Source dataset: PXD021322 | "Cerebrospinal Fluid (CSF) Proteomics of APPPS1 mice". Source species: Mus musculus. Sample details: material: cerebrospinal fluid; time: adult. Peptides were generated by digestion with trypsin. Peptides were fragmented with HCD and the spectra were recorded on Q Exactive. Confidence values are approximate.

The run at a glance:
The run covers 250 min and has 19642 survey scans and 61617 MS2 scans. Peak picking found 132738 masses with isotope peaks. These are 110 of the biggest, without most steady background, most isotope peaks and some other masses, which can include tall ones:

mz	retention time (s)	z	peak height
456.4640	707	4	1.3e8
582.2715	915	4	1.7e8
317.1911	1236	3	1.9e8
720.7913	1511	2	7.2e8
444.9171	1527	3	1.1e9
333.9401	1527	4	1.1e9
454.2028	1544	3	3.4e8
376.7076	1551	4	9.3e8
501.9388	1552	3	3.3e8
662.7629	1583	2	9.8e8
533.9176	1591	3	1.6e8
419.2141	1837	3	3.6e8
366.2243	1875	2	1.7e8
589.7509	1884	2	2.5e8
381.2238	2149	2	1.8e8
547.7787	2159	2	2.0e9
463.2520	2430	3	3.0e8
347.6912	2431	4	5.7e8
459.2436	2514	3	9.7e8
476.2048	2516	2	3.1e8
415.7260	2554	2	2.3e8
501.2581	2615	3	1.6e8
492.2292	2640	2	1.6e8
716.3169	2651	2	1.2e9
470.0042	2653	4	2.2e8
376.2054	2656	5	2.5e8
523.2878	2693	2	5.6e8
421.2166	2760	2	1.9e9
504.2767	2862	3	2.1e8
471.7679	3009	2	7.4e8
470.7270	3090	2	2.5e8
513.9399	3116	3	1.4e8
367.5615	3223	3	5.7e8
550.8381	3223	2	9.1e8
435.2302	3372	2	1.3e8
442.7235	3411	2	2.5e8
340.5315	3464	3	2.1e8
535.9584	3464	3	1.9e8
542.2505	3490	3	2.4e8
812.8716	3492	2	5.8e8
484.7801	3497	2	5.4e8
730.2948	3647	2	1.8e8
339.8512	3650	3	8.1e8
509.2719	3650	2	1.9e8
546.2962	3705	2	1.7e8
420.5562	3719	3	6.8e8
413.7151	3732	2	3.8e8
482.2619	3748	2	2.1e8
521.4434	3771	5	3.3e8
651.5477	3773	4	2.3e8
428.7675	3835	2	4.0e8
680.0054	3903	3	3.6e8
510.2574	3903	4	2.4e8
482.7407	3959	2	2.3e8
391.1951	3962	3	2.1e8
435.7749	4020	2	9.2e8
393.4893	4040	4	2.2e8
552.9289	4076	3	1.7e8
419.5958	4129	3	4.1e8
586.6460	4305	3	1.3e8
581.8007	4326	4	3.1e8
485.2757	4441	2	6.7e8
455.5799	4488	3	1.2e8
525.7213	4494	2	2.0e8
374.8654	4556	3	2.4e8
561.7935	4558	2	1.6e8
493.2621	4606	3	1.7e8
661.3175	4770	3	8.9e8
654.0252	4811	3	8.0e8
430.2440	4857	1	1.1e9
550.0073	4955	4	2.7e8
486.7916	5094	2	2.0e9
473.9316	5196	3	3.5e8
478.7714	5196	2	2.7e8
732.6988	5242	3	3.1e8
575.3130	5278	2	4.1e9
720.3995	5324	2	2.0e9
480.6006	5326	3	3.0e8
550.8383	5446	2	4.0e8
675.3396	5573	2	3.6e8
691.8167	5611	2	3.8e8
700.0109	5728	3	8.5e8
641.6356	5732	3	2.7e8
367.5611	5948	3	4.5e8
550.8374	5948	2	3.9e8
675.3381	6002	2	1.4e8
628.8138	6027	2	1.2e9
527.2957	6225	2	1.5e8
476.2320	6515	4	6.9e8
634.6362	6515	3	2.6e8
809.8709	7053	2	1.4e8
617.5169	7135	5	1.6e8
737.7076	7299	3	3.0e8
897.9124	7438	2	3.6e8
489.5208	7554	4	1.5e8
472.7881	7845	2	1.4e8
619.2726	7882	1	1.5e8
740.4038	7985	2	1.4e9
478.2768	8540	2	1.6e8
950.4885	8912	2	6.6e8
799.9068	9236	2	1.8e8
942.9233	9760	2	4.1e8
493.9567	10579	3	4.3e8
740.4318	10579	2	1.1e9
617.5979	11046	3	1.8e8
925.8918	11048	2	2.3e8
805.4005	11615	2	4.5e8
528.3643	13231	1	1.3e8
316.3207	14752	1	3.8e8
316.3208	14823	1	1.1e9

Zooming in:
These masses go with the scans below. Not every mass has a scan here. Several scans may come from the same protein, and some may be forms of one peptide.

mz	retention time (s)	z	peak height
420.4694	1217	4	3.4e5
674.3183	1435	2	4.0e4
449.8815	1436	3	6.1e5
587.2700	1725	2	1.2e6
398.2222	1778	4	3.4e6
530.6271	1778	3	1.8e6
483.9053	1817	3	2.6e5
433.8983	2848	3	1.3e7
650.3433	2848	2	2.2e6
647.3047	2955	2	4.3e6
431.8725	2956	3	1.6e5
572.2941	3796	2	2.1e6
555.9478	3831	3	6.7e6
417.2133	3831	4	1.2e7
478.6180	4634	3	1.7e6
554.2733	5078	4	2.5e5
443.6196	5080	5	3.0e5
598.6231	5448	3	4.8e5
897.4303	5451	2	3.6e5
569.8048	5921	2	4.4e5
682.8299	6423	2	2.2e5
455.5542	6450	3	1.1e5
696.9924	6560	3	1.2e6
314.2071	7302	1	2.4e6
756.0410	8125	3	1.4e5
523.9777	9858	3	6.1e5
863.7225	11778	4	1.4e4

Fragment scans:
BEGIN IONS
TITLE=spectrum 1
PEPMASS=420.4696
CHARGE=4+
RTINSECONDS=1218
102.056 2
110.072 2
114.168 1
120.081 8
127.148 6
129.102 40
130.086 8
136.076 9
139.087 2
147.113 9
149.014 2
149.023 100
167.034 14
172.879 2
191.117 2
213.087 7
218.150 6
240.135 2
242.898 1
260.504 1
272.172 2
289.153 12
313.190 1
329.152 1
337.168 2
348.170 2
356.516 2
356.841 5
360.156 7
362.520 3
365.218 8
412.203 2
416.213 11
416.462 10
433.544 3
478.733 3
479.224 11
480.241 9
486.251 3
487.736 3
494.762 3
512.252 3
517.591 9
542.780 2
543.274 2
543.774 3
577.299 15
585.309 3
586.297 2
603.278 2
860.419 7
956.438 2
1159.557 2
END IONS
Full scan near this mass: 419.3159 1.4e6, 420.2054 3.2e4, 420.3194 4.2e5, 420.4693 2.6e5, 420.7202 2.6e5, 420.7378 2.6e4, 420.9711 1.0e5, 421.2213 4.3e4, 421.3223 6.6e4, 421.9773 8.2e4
Assigned peaks: 102.056 immonium E, 120.081 immonium F, 129.102 y1-18, 130.086 y1-17, 136.076 immonium Y, 147.113 y1, 218.150 y2, 289.153 y5(2+), 337.168 y6-18(2+), 360.156 int PDF, 365.218 y3, 416.213 precursor-17(4+), 416.462 precursor-17(4+) isotope, 480.241 y4, 486.251 b8-17(2+), 494.762 b8(2+), 517.591 y13(3+), 542.780 b9-18(2+), 543.274 b9-17(2+), 543.774 b9-17(2+) isotope, 577.299 y5, 585.309 b5-17, 860.419 b7
Proposed sequence: KYGRPEEKNPDFAK
Match confidence: very high
Protein: Growth arrest-specific protein 6 (Gas6, Q61592)

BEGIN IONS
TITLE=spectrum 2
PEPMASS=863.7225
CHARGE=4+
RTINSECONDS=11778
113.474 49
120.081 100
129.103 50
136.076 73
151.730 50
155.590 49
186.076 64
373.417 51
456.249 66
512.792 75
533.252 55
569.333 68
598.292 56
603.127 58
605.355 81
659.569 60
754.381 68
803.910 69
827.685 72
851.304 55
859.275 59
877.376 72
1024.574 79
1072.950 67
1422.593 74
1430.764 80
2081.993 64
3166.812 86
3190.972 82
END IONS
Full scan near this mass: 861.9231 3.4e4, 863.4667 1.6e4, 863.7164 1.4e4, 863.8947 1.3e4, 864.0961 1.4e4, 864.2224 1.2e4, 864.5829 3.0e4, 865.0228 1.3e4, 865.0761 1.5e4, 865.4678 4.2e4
Assigned peaks: 129.103 y1-18, 136.076 immonium Y, 456.249 b9(2+), 512.792 b10(2+), 569.333 b11(2+), 1024.574 b10
Proposed sequence: IRPATDTGVLLALVGDDDVVPISVALVDYHSTK at M+2
Match confidence: low
Protein: Growth arrest-specific protein 6 (Gas6, Q61592), if the peptide is right

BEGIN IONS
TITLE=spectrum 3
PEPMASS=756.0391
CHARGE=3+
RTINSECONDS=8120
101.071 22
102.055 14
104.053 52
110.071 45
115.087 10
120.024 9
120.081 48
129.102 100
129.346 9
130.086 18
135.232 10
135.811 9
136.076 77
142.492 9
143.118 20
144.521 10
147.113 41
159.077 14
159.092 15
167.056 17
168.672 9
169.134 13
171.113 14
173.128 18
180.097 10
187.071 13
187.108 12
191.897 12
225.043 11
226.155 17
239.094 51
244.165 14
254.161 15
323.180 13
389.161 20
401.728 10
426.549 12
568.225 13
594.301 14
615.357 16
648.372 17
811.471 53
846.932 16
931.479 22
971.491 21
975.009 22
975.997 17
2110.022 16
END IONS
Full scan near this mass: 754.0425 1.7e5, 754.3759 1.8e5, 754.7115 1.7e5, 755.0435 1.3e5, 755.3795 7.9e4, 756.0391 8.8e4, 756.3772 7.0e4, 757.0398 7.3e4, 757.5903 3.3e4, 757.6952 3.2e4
Assigned peaks: nothing assigned
Proposed sequence: unassigned

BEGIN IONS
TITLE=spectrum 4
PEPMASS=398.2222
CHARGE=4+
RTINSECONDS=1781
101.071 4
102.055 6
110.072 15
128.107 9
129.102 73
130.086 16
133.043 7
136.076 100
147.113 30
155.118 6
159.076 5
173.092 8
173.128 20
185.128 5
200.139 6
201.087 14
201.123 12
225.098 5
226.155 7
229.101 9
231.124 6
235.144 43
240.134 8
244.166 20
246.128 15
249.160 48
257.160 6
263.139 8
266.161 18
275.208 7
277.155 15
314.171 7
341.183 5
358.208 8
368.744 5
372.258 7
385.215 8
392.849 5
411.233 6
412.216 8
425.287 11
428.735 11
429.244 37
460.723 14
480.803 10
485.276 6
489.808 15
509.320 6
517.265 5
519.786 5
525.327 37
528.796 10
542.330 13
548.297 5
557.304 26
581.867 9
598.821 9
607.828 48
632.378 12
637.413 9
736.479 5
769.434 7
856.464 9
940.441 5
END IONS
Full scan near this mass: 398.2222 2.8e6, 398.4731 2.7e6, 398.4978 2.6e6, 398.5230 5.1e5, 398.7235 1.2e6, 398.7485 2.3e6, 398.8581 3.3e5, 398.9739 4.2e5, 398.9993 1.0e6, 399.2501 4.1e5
Assigned peaks: 101.071 immonium Q, 110.072 immonium H, 129.102 y1-18, 130.086 y1-17, 136.076 immonium Y, 147.113 y1, 159.076 int TG, 173.128 int VT-28, 200.139 int AK, 201.123 int VT, 225.098 int SH, 235.144 int YV-28, 249.160 a2, 263.139 int YV, 275.208 y2, 277.155 b2, 385.215 y7(2+), 428.735 y8(2+), 485.276 y9(2+), 519.786 y10-18(2+), 528.796 y10(2+), 548.297 y11-18(2+), 557.304 y11(2+), 598.821 y12-18(2+), 607.828 y12(2+), 632.378 y6, 769.434 y7, 856.464 y8
Proposed sequence: IYVTGSLSHSAQAKK
Match confidence: very high
Protein: Vitronectin (Vtn, P29788)

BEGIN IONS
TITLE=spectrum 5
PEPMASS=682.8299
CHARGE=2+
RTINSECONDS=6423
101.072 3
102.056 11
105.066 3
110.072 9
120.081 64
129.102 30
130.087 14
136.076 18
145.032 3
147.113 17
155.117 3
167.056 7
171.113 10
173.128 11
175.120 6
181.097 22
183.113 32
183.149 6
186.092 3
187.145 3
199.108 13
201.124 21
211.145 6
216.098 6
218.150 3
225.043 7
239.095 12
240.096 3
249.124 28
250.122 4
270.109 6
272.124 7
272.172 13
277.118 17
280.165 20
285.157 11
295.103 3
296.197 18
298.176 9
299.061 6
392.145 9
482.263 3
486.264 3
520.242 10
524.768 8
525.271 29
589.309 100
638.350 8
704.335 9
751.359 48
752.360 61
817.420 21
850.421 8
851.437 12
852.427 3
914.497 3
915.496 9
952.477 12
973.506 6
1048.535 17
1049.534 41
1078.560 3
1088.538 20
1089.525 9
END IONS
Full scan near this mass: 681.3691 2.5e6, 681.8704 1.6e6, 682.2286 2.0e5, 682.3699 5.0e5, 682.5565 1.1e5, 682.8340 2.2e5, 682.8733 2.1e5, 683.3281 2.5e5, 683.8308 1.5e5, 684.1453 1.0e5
Assigned peaks: 102.056 immonium E, 120.081 immonium F, 136.076 immonium Y, 175.120 y1, 249.124 a2, 270.109 int DPG, 272.124 int DGV, 272.172 y2, 277.118 b2, 392.145 b3, 589.309 y5, 704.335 y6, 817.420 y7, 973.506 y9, 1088.538 y10
Proposed sequence: FEDGVLDPGYPR
Match confidence: very high
Protein: Vitronectin (Vtn, P29788)

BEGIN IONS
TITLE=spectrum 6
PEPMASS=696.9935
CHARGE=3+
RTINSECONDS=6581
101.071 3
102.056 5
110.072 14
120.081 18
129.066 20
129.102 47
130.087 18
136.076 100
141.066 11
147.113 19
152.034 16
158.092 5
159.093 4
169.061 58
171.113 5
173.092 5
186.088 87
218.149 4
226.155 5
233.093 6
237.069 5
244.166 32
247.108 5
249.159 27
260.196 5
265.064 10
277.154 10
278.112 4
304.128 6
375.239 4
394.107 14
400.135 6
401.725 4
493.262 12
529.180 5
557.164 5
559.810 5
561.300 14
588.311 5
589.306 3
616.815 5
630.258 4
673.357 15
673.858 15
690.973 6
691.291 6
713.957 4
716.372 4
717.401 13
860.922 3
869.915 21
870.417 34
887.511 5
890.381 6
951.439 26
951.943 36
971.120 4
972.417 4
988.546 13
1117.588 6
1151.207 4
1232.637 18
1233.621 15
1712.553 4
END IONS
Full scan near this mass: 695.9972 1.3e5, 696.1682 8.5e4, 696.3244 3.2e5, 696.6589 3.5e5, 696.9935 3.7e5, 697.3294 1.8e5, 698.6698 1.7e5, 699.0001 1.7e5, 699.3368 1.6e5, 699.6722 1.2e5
Assigned peaks: 101.071 a1, 102.056 immonium E, 129.102 y1-18, 130.087 y1-17, 136.076 immonium Y, 147.113 y1, 226.155 y2-18, 244.166 y2, 561.300 y5, 616.815 y11(2+), 673.357 y12(2+), 673.858 y12(2+) isotope, 717.401 y6, 887.511 y8, 988.546 y9, 1117.588 y10, 1232.637 y11
Proposed sequence: QYC[Carbamidomethyl]YELDETAVRPGYPK
Match confidence: very high
Protein: Vitronectin (Vtn, P29788)

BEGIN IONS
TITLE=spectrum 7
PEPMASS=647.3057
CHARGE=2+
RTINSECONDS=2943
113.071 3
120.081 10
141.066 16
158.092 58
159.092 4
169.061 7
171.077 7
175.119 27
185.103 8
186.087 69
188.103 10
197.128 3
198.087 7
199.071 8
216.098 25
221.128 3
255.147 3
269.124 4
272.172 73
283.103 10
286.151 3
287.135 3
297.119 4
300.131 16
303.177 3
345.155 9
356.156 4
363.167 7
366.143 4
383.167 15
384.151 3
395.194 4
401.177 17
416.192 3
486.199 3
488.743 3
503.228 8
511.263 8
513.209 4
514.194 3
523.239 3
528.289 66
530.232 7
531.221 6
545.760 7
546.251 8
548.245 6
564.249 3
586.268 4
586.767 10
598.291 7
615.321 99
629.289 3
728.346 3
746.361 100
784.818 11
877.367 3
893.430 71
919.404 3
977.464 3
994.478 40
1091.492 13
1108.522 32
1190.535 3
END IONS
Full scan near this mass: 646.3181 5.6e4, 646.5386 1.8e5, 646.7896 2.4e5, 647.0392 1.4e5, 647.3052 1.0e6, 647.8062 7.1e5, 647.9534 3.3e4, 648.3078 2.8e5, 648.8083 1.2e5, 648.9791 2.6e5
Assigned peaks: 120.081 immonium F, 158.092 a2, 169.061 b2-17, 175.119 y1, 186.087 b2, 188.103 int NT-28, 198.087 int NT-18, 216.098 int NT, 269.124 int ANT-18, 283.103 b3-17, 286.151 y2-17, 287.135 int ANT, 300.131 b3, 303.177 y2, 345.155 int NTF-18, 363.167 int NTF, 383.167 b4-18, 384.151 b4-17, 401.177 b4, 511.263 y4-17, 528.289 y4, 530.232 b5-18, 531.221 b5-17, 545.760 y9-18(2+), 546.251 y9-17(2+), 548.245 b5, 598.291 y5-17, 615.321 y5, 728.346 y6-18, 746.361 y6, 893.430 y7, 994.478 y8, 1091.492 y9-17, 1108.522 y9
Proposed sequence: NANTFMSPQQR
Match confidence: very high
Protein: Matrix Gla protein (Mgp, P19788)

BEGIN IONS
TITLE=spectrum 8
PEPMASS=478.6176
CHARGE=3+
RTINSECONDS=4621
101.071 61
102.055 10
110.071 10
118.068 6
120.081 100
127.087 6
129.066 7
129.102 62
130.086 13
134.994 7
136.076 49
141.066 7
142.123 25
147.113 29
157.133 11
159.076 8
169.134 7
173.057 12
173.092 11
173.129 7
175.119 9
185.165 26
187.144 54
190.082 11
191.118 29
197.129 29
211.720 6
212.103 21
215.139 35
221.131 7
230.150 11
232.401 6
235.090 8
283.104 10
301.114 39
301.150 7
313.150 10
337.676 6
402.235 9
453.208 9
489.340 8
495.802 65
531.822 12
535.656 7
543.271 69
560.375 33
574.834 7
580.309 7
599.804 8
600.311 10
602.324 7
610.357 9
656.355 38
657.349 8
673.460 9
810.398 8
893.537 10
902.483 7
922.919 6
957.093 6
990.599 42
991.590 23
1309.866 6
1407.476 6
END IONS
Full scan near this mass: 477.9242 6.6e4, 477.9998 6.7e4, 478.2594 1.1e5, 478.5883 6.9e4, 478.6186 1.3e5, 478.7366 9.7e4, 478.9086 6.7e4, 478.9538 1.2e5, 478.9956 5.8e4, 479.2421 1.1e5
Assigned peaks: 129.102 y1-18, 130.086 y1-17, 136.076 immonium Y, 147.113 y1, 187.144 a2, 197.129 b2-18, 215.139 b2, 313.150 int SAPG, 489.340 y4, 495.802 y9(2+), 560.375 y5, 574.834 y11(2+), 580.309 b7-18, 610.357 y12(2+), 673.460 y6, 893.537 y8, 990.599 y9
Proposed sequence: LTASAPGYLAITKK
Match confidence: very high
Protein: Carboxypeptidase E (Cpe, Q00493)

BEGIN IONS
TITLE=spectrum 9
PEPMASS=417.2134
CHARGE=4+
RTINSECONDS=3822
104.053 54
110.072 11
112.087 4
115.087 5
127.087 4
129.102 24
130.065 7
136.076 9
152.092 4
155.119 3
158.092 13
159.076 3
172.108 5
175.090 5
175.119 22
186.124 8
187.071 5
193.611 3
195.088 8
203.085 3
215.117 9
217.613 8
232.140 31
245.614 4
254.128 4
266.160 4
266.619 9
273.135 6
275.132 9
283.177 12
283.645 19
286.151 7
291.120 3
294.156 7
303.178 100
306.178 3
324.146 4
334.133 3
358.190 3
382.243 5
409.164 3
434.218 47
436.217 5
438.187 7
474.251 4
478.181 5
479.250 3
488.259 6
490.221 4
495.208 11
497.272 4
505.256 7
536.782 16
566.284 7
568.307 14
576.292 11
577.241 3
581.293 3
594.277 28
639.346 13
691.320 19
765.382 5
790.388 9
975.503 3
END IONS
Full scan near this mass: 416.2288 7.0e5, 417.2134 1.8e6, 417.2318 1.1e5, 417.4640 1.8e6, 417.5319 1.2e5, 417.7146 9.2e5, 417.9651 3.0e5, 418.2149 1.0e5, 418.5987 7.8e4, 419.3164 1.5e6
Assigned peaks: 104.053 immonium M, 110.072 immonium H, 112.087 immonium R-17, 152.092 y3(2+), 158.092 y1-17, 159.076 int DA-28, 175.090 int AM-28, 175.119 y1, 186.124 int GK, 187.071 int DA, 195.088 int HG, 203.085 int AM, 215.117 y2-17, 217.613 y4(2+), 232.140 y2, 273.135 a2, 283.177 int PGK, 286.151 y3-17, 294.156 int HGV, 303.178 y3, 324.146 int WH, 358.190 y11(3+), 382.243 int VPGK, 434.218 y4, 438.187 b3, 478.181 b4-17, 488.259 b9(2+), 495.208 b4, 497.272 int PGKVD, 505.256 y5, 536.782 y11(2+), 566.284 a5, 568.307 int PGKVDA, 576.292 y6, 581.293 b11(2+), 594.277 b5, 790.388 y8
Proposed sequence: NWHGVPGKVDAAMAGR
Match confidence: very high
Protein: Vitronectin (Vtn, P29788)

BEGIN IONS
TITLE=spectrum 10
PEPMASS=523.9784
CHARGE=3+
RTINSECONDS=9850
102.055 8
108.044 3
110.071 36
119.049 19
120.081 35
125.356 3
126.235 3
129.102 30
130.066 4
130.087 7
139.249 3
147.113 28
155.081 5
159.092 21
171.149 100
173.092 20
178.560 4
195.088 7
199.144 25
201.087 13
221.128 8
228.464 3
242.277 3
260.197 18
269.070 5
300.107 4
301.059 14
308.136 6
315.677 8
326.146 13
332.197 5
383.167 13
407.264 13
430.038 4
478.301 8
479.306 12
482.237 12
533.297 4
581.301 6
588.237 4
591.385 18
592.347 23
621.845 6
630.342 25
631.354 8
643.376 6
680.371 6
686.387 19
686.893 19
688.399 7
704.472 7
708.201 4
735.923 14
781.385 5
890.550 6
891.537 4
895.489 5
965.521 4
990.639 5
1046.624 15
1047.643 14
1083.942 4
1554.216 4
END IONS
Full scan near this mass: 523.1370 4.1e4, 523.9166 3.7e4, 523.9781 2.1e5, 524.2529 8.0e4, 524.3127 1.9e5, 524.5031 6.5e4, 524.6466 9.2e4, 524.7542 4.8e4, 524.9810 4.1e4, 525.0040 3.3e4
Assigned peaks: 110.071 immonium H, 120.081 immonium F, 129.102 y1-18, 130.087 y1-17, 147.113 y1, 159.092 immonium W, 171.149 a2, 195.088 int HG, 199.144 b2, 260.197 y2, 308.136 int STH-18, 326.146 int STH, 332.197 int LAF, 383.167 int STHG, 407.264 y3, 478.301 y4, 581.301 b6, 591.385 y5, 592.347 y10(2+), 680.371 b7, 686.387 y12(2+), 686.893 y12(2+) isotope, 704.472 y6, 735.923 y13(2+), 890.550 y7, 1046.624 y9
Proposed sequence: VVSTHGVWLLAFLK
Match confidence: very high
Protein: Triggering receptor expressed on myeloid cells 2 (Trem2, Q99NH8)

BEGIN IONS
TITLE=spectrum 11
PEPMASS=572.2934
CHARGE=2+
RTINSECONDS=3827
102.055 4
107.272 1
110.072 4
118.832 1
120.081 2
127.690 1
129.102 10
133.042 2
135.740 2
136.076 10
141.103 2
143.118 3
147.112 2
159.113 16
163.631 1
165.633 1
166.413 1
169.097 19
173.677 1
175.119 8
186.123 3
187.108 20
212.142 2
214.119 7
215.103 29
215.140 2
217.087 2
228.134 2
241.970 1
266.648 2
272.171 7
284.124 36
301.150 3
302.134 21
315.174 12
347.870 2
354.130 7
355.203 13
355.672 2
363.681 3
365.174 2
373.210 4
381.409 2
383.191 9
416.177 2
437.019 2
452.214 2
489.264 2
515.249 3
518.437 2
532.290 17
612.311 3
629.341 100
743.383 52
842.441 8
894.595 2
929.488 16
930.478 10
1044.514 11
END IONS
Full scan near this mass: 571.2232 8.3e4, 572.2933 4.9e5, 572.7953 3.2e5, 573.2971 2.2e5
Assigned peaks: 136.076 immonium Y, 175.119 y1, 186.123 int VN-28, 187.108 a2, 214.119 int VN, 215.103 b2, 272.171 y2, 284.124 b3-18, 301.150 int SVN, 302.134 b3, 315.174 y5(2+), 363.681 y6-17(2+), 383.191 b4-18, 416.177 int DSVN, 515.249 b5, 532.290 y4, 629.341 y5, 743.383 y6, 842.441 y7, 929.488 y8, 1044.514 y9
Proposed sequence: VDSVNPPYPR
Match confidence: very high
Protein: Vitronectin (Vtn, P29788)

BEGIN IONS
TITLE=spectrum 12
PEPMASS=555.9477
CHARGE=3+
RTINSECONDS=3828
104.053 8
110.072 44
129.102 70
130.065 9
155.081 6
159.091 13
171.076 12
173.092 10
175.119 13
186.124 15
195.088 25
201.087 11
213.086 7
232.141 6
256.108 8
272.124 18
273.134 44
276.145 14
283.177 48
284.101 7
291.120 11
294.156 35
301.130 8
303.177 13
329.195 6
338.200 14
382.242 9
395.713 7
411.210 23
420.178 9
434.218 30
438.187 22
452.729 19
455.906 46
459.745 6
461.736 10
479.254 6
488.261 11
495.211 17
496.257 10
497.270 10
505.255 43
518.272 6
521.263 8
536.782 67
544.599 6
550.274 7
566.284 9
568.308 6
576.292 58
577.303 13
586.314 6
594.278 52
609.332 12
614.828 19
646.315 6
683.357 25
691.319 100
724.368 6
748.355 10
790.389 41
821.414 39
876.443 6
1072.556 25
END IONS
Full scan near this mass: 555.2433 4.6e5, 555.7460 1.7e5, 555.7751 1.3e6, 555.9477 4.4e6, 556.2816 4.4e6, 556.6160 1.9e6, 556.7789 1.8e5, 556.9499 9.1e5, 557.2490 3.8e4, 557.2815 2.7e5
The same neutral mass as scan 9, in a different charge state and at about the same time. Shared peaks include that scan's y1, y2, y3, y4, y5, y6, y8 and y11(2+).
Assigned peaks: 104.053 immonium M, 110.072 immonium H, 155.081 int PG, 159.091 immonium W, 175.119 y1, 186.124 int GK, 195.088 int HG, 232.141 y2, 273.134 a2, 283.177 int PGK, 284.101 b2-17, 294.156 int HGV, 301.130 b2, 303.177 y3, 382.242 int VPGK, 420.178 b3-18, 434.218 y4, 438.187 b3, 455.906 y14(3+), 459.745 y9(2+), 479.254 b9-18(2+), 488.261 b9(2+), 495.211 b4, 497.270 int PGKVD, 505.255 y5, 536.782 y11(2+), 550.274 precursor-17(3+), 566.284 a5, 568.308 int PGKVDA, 576.292 y6, 586.314 y12(2+), 594.278 b5, 614.828 y13(2+), 683.357 y14(2+), 748.355 b7, 790.389 y8, 876.443 b8, 1072.556 y11
Proposed sequence: NWHGVPGKVDAAMAGR
Match confidence: very high
Protein: Vitronectin (Vtn, P29788)

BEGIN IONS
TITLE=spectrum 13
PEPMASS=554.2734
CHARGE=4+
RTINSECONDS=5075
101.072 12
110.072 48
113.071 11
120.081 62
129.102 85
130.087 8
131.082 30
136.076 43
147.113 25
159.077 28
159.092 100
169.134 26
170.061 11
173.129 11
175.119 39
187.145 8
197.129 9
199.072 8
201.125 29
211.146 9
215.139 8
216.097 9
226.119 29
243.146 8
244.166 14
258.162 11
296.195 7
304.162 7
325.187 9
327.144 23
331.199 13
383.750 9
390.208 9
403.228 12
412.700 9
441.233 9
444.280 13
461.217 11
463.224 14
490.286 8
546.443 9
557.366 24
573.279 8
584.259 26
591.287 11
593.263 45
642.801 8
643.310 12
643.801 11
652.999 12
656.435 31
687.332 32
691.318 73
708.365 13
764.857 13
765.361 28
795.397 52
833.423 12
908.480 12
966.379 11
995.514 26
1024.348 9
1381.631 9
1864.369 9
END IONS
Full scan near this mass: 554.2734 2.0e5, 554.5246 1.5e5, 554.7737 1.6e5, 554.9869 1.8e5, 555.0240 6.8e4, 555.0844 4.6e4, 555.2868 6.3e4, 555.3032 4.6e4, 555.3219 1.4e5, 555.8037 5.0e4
Assigned peaks: 110.072 immonium H, 120.081 immonium F, 131.082 a2, 159.077 b2, 159.092 immonium W, 169.134 int PV-28, 175.119 y1, 197.129 int PV, 243.146 int NK, 327.144 b3-18, 412.700 y6(2+), 461.217 y11(3+), 463.224 y7(2+), 573.279 y4, 584.259 y9-18(2+), 593.263 y9(2+), 642.801 y10(2+), 687.332 y5, 691.318 y11(2+), 764.857 y12(2+), 833.423 b7, 1381.631 y11
Proposed sequence: GTWVNKFPVEMTHNHNFR
Match confidence: very high
Protein: Heparin cofactor 2 (Serpind1, P49182)
Another precursor seems to contribute: TGGKYLATSQVLLSPK, charge 3, m/z 554.99; its peaks: 147.113 y1, 216.097 b3, 244.166 y2, 331.199 y3, 444.280 y4, 557.366 y5, 656.435 y6

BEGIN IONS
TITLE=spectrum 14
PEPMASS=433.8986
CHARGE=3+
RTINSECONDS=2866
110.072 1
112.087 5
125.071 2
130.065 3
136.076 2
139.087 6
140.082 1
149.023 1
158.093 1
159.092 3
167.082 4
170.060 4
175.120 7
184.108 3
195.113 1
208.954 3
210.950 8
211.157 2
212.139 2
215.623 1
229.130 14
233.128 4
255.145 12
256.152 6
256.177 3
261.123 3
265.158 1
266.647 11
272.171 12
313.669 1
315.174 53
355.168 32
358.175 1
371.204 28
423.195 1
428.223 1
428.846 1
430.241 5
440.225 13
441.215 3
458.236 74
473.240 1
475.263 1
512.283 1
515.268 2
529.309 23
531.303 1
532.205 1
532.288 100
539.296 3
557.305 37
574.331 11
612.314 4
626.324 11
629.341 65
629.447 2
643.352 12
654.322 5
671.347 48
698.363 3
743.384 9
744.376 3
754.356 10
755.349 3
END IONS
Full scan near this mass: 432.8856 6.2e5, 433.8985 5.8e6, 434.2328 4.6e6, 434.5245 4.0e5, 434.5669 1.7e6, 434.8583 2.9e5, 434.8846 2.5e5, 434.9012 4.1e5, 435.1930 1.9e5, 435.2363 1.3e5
Compared with scan 11, this peptide measures about 156.10 Da heavier. Shared peaks include that scan's y1, y2, y4, y5, y5(2+) and y6. Shifted by that mass: scan 11's b2 to 371.204 (b3 here), b3 to 458.236 (b4 here), b5 to 671.347 (b6 here).
Assigned peaks: 112.087 immonium R-17, 136.076 immonium Y, 158.093 y1-17, 175.120 y1, 195.113 int PP, 233.128 int PY-28, 255.145 y2-17, 256.177 b2, 261.123 int PY, 266.647 y4(2+), 272.171 y2, 315.174 y5(2+), 358.175 int PPY, 371.204 b3, 428.223 precursor-17(3+), 430.241 a4, 440.225 b4-18, 458.236 b4, 529.309 a5, 532.288 y4, 539.296 b5-18, 557.305 b5, 612.314 y5-17, 629.341 y5, 643.352 a6, 654.322 b6-17, 671.347 b6, 743.384 y6
Proposed sequence: RVDSVNPPYPR
Match confidence: very high
Protein: Vitronectin (Vtn, P29788)

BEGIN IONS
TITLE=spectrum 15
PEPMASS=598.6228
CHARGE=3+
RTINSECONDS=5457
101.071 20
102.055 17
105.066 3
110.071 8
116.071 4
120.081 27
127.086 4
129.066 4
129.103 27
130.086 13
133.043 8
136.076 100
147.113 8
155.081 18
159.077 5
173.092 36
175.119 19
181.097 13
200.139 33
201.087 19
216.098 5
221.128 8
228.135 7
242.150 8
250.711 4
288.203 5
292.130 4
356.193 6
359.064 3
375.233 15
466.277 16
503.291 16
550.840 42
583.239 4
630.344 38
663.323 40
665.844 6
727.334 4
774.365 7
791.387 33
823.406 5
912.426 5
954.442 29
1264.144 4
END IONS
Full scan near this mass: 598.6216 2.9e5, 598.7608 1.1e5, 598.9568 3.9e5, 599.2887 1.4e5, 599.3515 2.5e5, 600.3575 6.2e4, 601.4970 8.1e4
Assigned peaks: 101.071 immonium Q, 129.066 int AG, 133.043 immonium C(cam), 136.076 immonium Y, 175.119 y1, 200.139 a2, 216.098 int QS, 228.135 b2, 242.150 int LQ, 288.203 y2, 292.130 int YQ, 356.193 b3, 375.233 y3, 503.291 y4, 663.323 y5, 727.334 b8, 774.365 y6-17, 791.387 y6, 823.406 b9-17, 954.442 y7
Proposed sequence: NLQAGDAGLYQC[Carbamidomethyl]QSLR
Match confidence: very high
Protein: Triggering receptor expressed on myeloid cells 2 (Trem2, Q99NH8)

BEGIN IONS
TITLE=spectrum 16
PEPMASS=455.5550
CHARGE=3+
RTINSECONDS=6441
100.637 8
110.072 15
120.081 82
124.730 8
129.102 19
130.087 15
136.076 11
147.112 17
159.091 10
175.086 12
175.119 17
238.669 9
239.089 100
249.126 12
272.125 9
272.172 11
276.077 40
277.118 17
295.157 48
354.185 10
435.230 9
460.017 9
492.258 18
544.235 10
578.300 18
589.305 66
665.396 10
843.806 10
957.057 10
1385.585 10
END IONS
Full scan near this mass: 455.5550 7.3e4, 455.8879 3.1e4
Same neutral mass as scan 5, at another charge and at about the same time. Shared peaks include that scan's b2, y1, y2 and y5.
Assigned peaks: 120.081 immonium F, 136.076 immonium Y, 175.119 y1, 249.126 a2, 272.125 int DGV, 272.172 y2, 277.118 b2, 295.157 y5(2+), 435.230 y3, 492.258 y4, 589.305 y5
Proposed sequence: FEDGVLDPGYPR
Match confidence: very high
Protein: Vitronectin (Vtn, P29788)

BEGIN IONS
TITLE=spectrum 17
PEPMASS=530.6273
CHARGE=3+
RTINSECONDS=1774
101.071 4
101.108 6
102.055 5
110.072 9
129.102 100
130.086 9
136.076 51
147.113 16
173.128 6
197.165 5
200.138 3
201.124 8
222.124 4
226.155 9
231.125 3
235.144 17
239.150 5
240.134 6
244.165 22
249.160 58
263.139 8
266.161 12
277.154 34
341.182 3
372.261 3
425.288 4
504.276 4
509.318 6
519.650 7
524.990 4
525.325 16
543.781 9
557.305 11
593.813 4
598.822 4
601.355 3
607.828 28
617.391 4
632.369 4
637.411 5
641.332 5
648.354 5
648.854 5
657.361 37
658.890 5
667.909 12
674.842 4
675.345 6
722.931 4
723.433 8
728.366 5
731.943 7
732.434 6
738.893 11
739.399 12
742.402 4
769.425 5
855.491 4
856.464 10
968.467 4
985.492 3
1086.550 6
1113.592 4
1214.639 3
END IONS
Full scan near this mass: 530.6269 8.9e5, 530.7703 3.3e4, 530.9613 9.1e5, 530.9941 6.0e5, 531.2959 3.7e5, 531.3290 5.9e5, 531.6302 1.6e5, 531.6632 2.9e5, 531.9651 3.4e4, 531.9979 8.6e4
Same neutral mass as scan 4, at another charge and at about the same time. Shared peaks include scan 4's b2, y1, y6, y7, y8, y11(2+) and y12(2+).
Assigned peaks: 101.071 immonium Q, 101.108 immonium K, 110.072 immonium H, 129.102 y1-18, 130.086 y1-17, 136.076 immonium Y, 147.113 y1, 173.128 int VT-28, 200.138 int AK, 201.124 int VT, 235.144 int YV-28, 249.160 a2, 263.139 int YV, 277.154 b2, 557.305 y11(2+), 598.822 y12-18(2+), 607.828 y12(2+), 632.369 y6, 648.354 y13-18(2+), 648.854 y13-17(2+), 657.361 y13(2+), 738.893 y14(2+), 739.399 y14(2+) isotope, 769.425 y7, 856.464 y8, 1113.592 y11, 1214.639 y12
Proposed sequence: IYVTGSLSHSAQAKK
Match confidence: very high
Protein: Vitronectin (Vtn, P29788)

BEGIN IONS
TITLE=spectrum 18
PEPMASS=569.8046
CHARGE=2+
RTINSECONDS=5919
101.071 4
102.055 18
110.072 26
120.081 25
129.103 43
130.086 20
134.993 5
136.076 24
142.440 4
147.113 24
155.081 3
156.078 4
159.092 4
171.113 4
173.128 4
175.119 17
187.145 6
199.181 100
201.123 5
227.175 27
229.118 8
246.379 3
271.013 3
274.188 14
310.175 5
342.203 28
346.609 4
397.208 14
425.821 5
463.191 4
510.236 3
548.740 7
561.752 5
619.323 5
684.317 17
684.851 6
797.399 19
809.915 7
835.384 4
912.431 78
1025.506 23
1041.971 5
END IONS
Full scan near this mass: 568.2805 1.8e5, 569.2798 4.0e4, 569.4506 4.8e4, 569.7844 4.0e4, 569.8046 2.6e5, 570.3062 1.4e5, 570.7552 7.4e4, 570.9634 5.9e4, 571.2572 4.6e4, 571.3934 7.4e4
Assigned peaks: 129.103 y1-18, 130.086 y1-17, 136.076 immonium Y, 147.113 y1, 199.181 a2, 201.123 int LD-28, 227.175 b2, 229.118 int LD, 310.175 y2, 342.203 b3, 397.208 y3, 684.317 y6, 797.399 y7, 912.431 y8, 1025.506 y9
Proposed sequence: ILDLDTASYK
Match confidence: very high
Protein: Growth arrest-specific protein 6 (Gas6, Q61592)

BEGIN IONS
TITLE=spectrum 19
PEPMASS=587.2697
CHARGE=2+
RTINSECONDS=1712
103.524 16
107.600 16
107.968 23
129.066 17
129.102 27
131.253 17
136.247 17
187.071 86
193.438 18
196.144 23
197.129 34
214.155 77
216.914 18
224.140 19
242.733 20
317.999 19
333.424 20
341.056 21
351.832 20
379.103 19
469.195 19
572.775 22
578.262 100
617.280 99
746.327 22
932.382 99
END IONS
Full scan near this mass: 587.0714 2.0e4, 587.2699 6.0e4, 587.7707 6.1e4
Assigned peaks: 187.071 int GE, 214.155 a2, 224.140 b2-18, 578.262 precursor-18(2+), 617.280 y5, 746.327 y6, 932.382 y8
Proposed sequence: QLGEEGPC[Carbamidomethyl]QR
Match confidence: high
Protein: Triggering receptor expressed on myeloid cells 2 (Trem2, Q99NH8)

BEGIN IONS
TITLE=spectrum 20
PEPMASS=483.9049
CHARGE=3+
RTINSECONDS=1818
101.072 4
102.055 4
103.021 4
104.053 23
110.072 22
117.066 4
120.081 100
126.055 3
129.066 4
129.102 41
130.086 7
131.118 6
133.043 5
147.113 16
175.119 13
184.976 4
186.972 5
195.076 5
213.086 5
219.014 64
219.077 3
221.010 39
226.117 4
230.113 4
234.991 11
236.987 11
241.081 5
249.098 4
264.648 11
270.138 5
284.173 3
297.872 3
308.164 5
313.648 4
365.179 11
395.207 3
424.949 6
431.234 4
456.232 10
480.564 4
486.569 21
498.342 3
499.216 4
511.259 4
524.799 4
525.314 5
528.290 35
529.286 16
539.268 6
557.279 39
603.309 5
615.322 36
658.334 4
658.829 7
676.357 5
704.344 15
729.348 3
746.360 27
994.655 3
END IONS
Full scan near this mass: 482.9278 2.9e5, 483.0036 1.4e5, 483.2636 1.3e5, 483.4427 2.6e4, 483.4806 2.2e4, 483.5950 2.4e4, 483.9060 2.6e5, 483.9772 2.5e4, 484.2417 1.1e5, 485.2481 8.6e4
Relative to scan 7, this peptide measures about 156.10 Da heavier. Recurring here: scan 7's y1, y4, y5 and y6. Shifted by that mass: that scan's b3 to 456.232 (b4 here), b4 to 557.279 (b5 here), b5 to 704.344 (b6 here).
Assigned peaks: 101.072 immonium Q, 104.053 immonium M, 120.081 immonium F, 175.119 y1, 226.117 int PQ, 264.648 y4(2+), 270.138 b5-18(2+), 308.164 y5(2+), 431.234 y3, 456.232 b4, 511.259 y4-17, 528.290 y4, 529.286 a5, 539.268 b5-18, 557.279 b5, 615.322 y5, 676.357 a6, 704.344 b6, 746.360 y6
Proposed sequence: RNANTFMSPQQR
Match confidence: very high
Protein: Matrix Gla protein (Mgp, P19788)

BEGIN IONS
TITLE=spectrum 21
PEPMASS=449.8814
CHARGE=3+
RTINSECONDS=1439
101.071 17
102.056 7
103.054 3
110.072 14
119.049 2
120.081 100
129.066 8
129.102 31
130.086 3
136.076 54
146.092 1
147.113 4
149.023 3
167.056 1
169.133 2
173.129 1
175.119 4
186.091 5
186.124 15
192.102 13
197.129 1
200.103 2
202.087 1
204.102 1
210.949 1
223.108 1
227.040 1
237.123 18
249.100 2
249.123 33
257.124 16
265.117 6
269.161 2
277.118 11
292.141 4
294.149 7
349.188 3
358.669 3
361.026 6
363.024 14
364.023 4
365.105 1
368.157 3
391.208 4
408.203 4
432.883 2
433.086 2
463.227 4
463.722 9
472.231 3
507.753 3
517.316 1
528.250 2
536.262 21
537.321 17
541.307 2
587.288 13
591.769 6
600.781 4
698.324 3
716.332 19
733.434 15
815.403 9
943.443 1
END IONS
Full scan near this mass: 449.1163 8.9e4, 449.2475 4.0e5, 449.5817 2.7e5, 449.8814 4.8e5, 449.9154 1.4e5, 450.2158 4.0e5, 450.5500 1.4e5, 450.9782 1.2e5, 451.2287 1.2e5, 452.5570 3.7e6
Assigned peaks: 101.071 immonium Q, 102.056 immonium E, 110.072 immonium H, 120.081 immonium F, 129.066 int GA, 175.119 y1, 200.103 int AQ, 249.123 a2, 257.124 int GAQ, 277.118 b2, 294.149 y5(2+), 358.669 y6(2+), 408.203 y7(2+), 463.227 y8-18(2+), 463.722 y8-17(2+), 472.231 y8(2+), 507.753 y9(2+), 536.262 y10(2+), 587.288 y5, 591.769 y11-18(2+), 600.781 y11(2+), 698.324 y6-18, 716.332 y6, 815.403 y7, 943.443 y8
Proposed sequence: FEGAQVEHSTSR
Match confidence: very high
Protein: Triggering receptor expressed on myeloid cells 2 (Trem2, Q99NH8)

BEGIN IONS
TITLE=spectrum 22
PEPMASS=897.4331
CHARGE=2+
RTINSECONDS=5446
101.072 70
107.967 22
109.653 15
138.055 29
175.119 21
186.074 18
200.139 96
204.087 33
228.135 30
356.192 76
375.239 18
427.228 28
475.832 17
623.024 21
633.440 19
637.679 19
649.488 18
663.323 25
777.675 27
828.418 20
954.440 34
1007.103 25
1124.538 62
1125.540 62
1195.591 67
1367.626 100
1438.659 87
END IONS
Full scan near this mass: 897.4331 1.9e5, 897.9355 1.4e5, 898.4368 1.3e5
The same neutral mass as scan 15, in a different charge state and at about the same time. Shared peaks include scan 15's b2, b3, y1, y3, y5 and y7.
Assigned peaks: 101.072 immonium Q, 175.119 y1, 200.139 a2, 228.135 b2, 356.192 b3, 375.239 y3, 427.228 b4, 663.323 y5, 954.440 y7, 1124.538 y9, 1125.540 y9 isotope, 1195.591 y10, 1367.626 y12, 1438.659 y13
Proposed sequence: NLQAGDAGLYQC[Carbamidomethyl]QSLR
Match confidence: very high
Protein: Triggering receptor expressed on myeloid cells 2 (Trem2, Q99NH8)

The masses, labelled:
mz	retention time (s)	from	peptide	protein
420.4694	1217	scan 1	KYGRPEEKNPDFAK	Gas6
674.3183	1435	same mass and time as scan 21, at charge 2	FEGAQVEHSTSR	Trem2
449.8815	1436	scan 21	FEGAQVEHSTSR	Trem2
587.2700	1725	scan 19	QLGEEGPC[Carbamidomethyl]QR	Trem2
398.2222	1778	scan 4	IYVTGSLSHSAQAKK	Vtn
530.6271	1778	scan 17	IYVTGSLSHSAQAKK	Vtn
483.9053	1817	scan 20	RNANTFMSPQQR	Mgp
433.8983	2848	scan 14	RVDSVNPPYPR	Vtn
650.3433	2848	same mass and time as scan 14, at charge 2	RVDSVNPPYPR	Vtn
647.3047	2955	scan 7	NANTFMSPQQR	Mgp
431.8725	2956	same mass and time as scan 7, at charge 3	NANTFMSPQQR	Mgp
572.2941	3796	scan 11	VDSVNPPYPR	Vtn
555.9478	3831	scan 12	NWHGVPGKVDAAMAGR	Vtn
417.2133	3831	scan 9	NWHGVPGKVDAAMAGR	Vtn
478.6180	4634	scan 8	LTASAPGYLAITKK	Cpe
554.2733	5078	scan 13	GTWVNKFPVEMTHNHNFR	Serpind1
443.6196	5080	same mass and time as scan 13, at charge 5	GTWVNKFPVEMTHNHNFR	Serpind1
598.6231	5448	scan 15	NLQAGDAGLYQC[Carbamidomethyl]QSLR	Trem2
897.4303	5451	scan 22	NLQAGDAGLYQC[Carbamidomethyl]QSLR	Trem2
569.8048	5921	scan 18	ILDLDTASYK	Gas6
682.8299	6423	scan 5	FEDGVLDPGYPR	Vtn
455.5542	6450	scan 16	FEDGVLDPGYPR	Vtn
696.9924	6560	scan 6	QYC[Carbamidomethyl]YELDETAVRPGYPK	Vtn
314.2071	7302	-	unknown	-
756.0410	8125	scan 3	unknown	-
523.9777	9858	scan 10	VVSTHGVWLLAFLK	Trem2
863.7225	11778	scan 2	IRPATDTGVLLALVGDDDVVPISVALVDYHSTK at M+2 (uncertain)	Gas6, if the peptide is right

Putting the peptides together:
- Scans 1 and 18: 2 peptides of Growth arrest-specific protein 6 (Gas6, Q61592). These scans cover residues 95-108 and 648-657 of its 674 residues. Scan 2 may belong here too.
- Scans 4, 5, 6, 9, 11, 12, 14, 16 and 17: 6 peptides of Vitronectin (Vtn, P29788). These scans cover residues 177-193, 229-240, 337-367 and 454-464 of its 478 residues.
- Scans 7 and 20: 2 peptides of Matrix Gla protein (Mgp, P19788). These scans cover residues 38-49 of its 104 residues.
- Scans 10, 15, 19, 21 and 22: 4 peptides of Triggering receptor expressed on myeloid cells 2 (Trem2, Q99NH8). These scans cover residues 53-76, 99-114 and 150-161 of its 227 residues.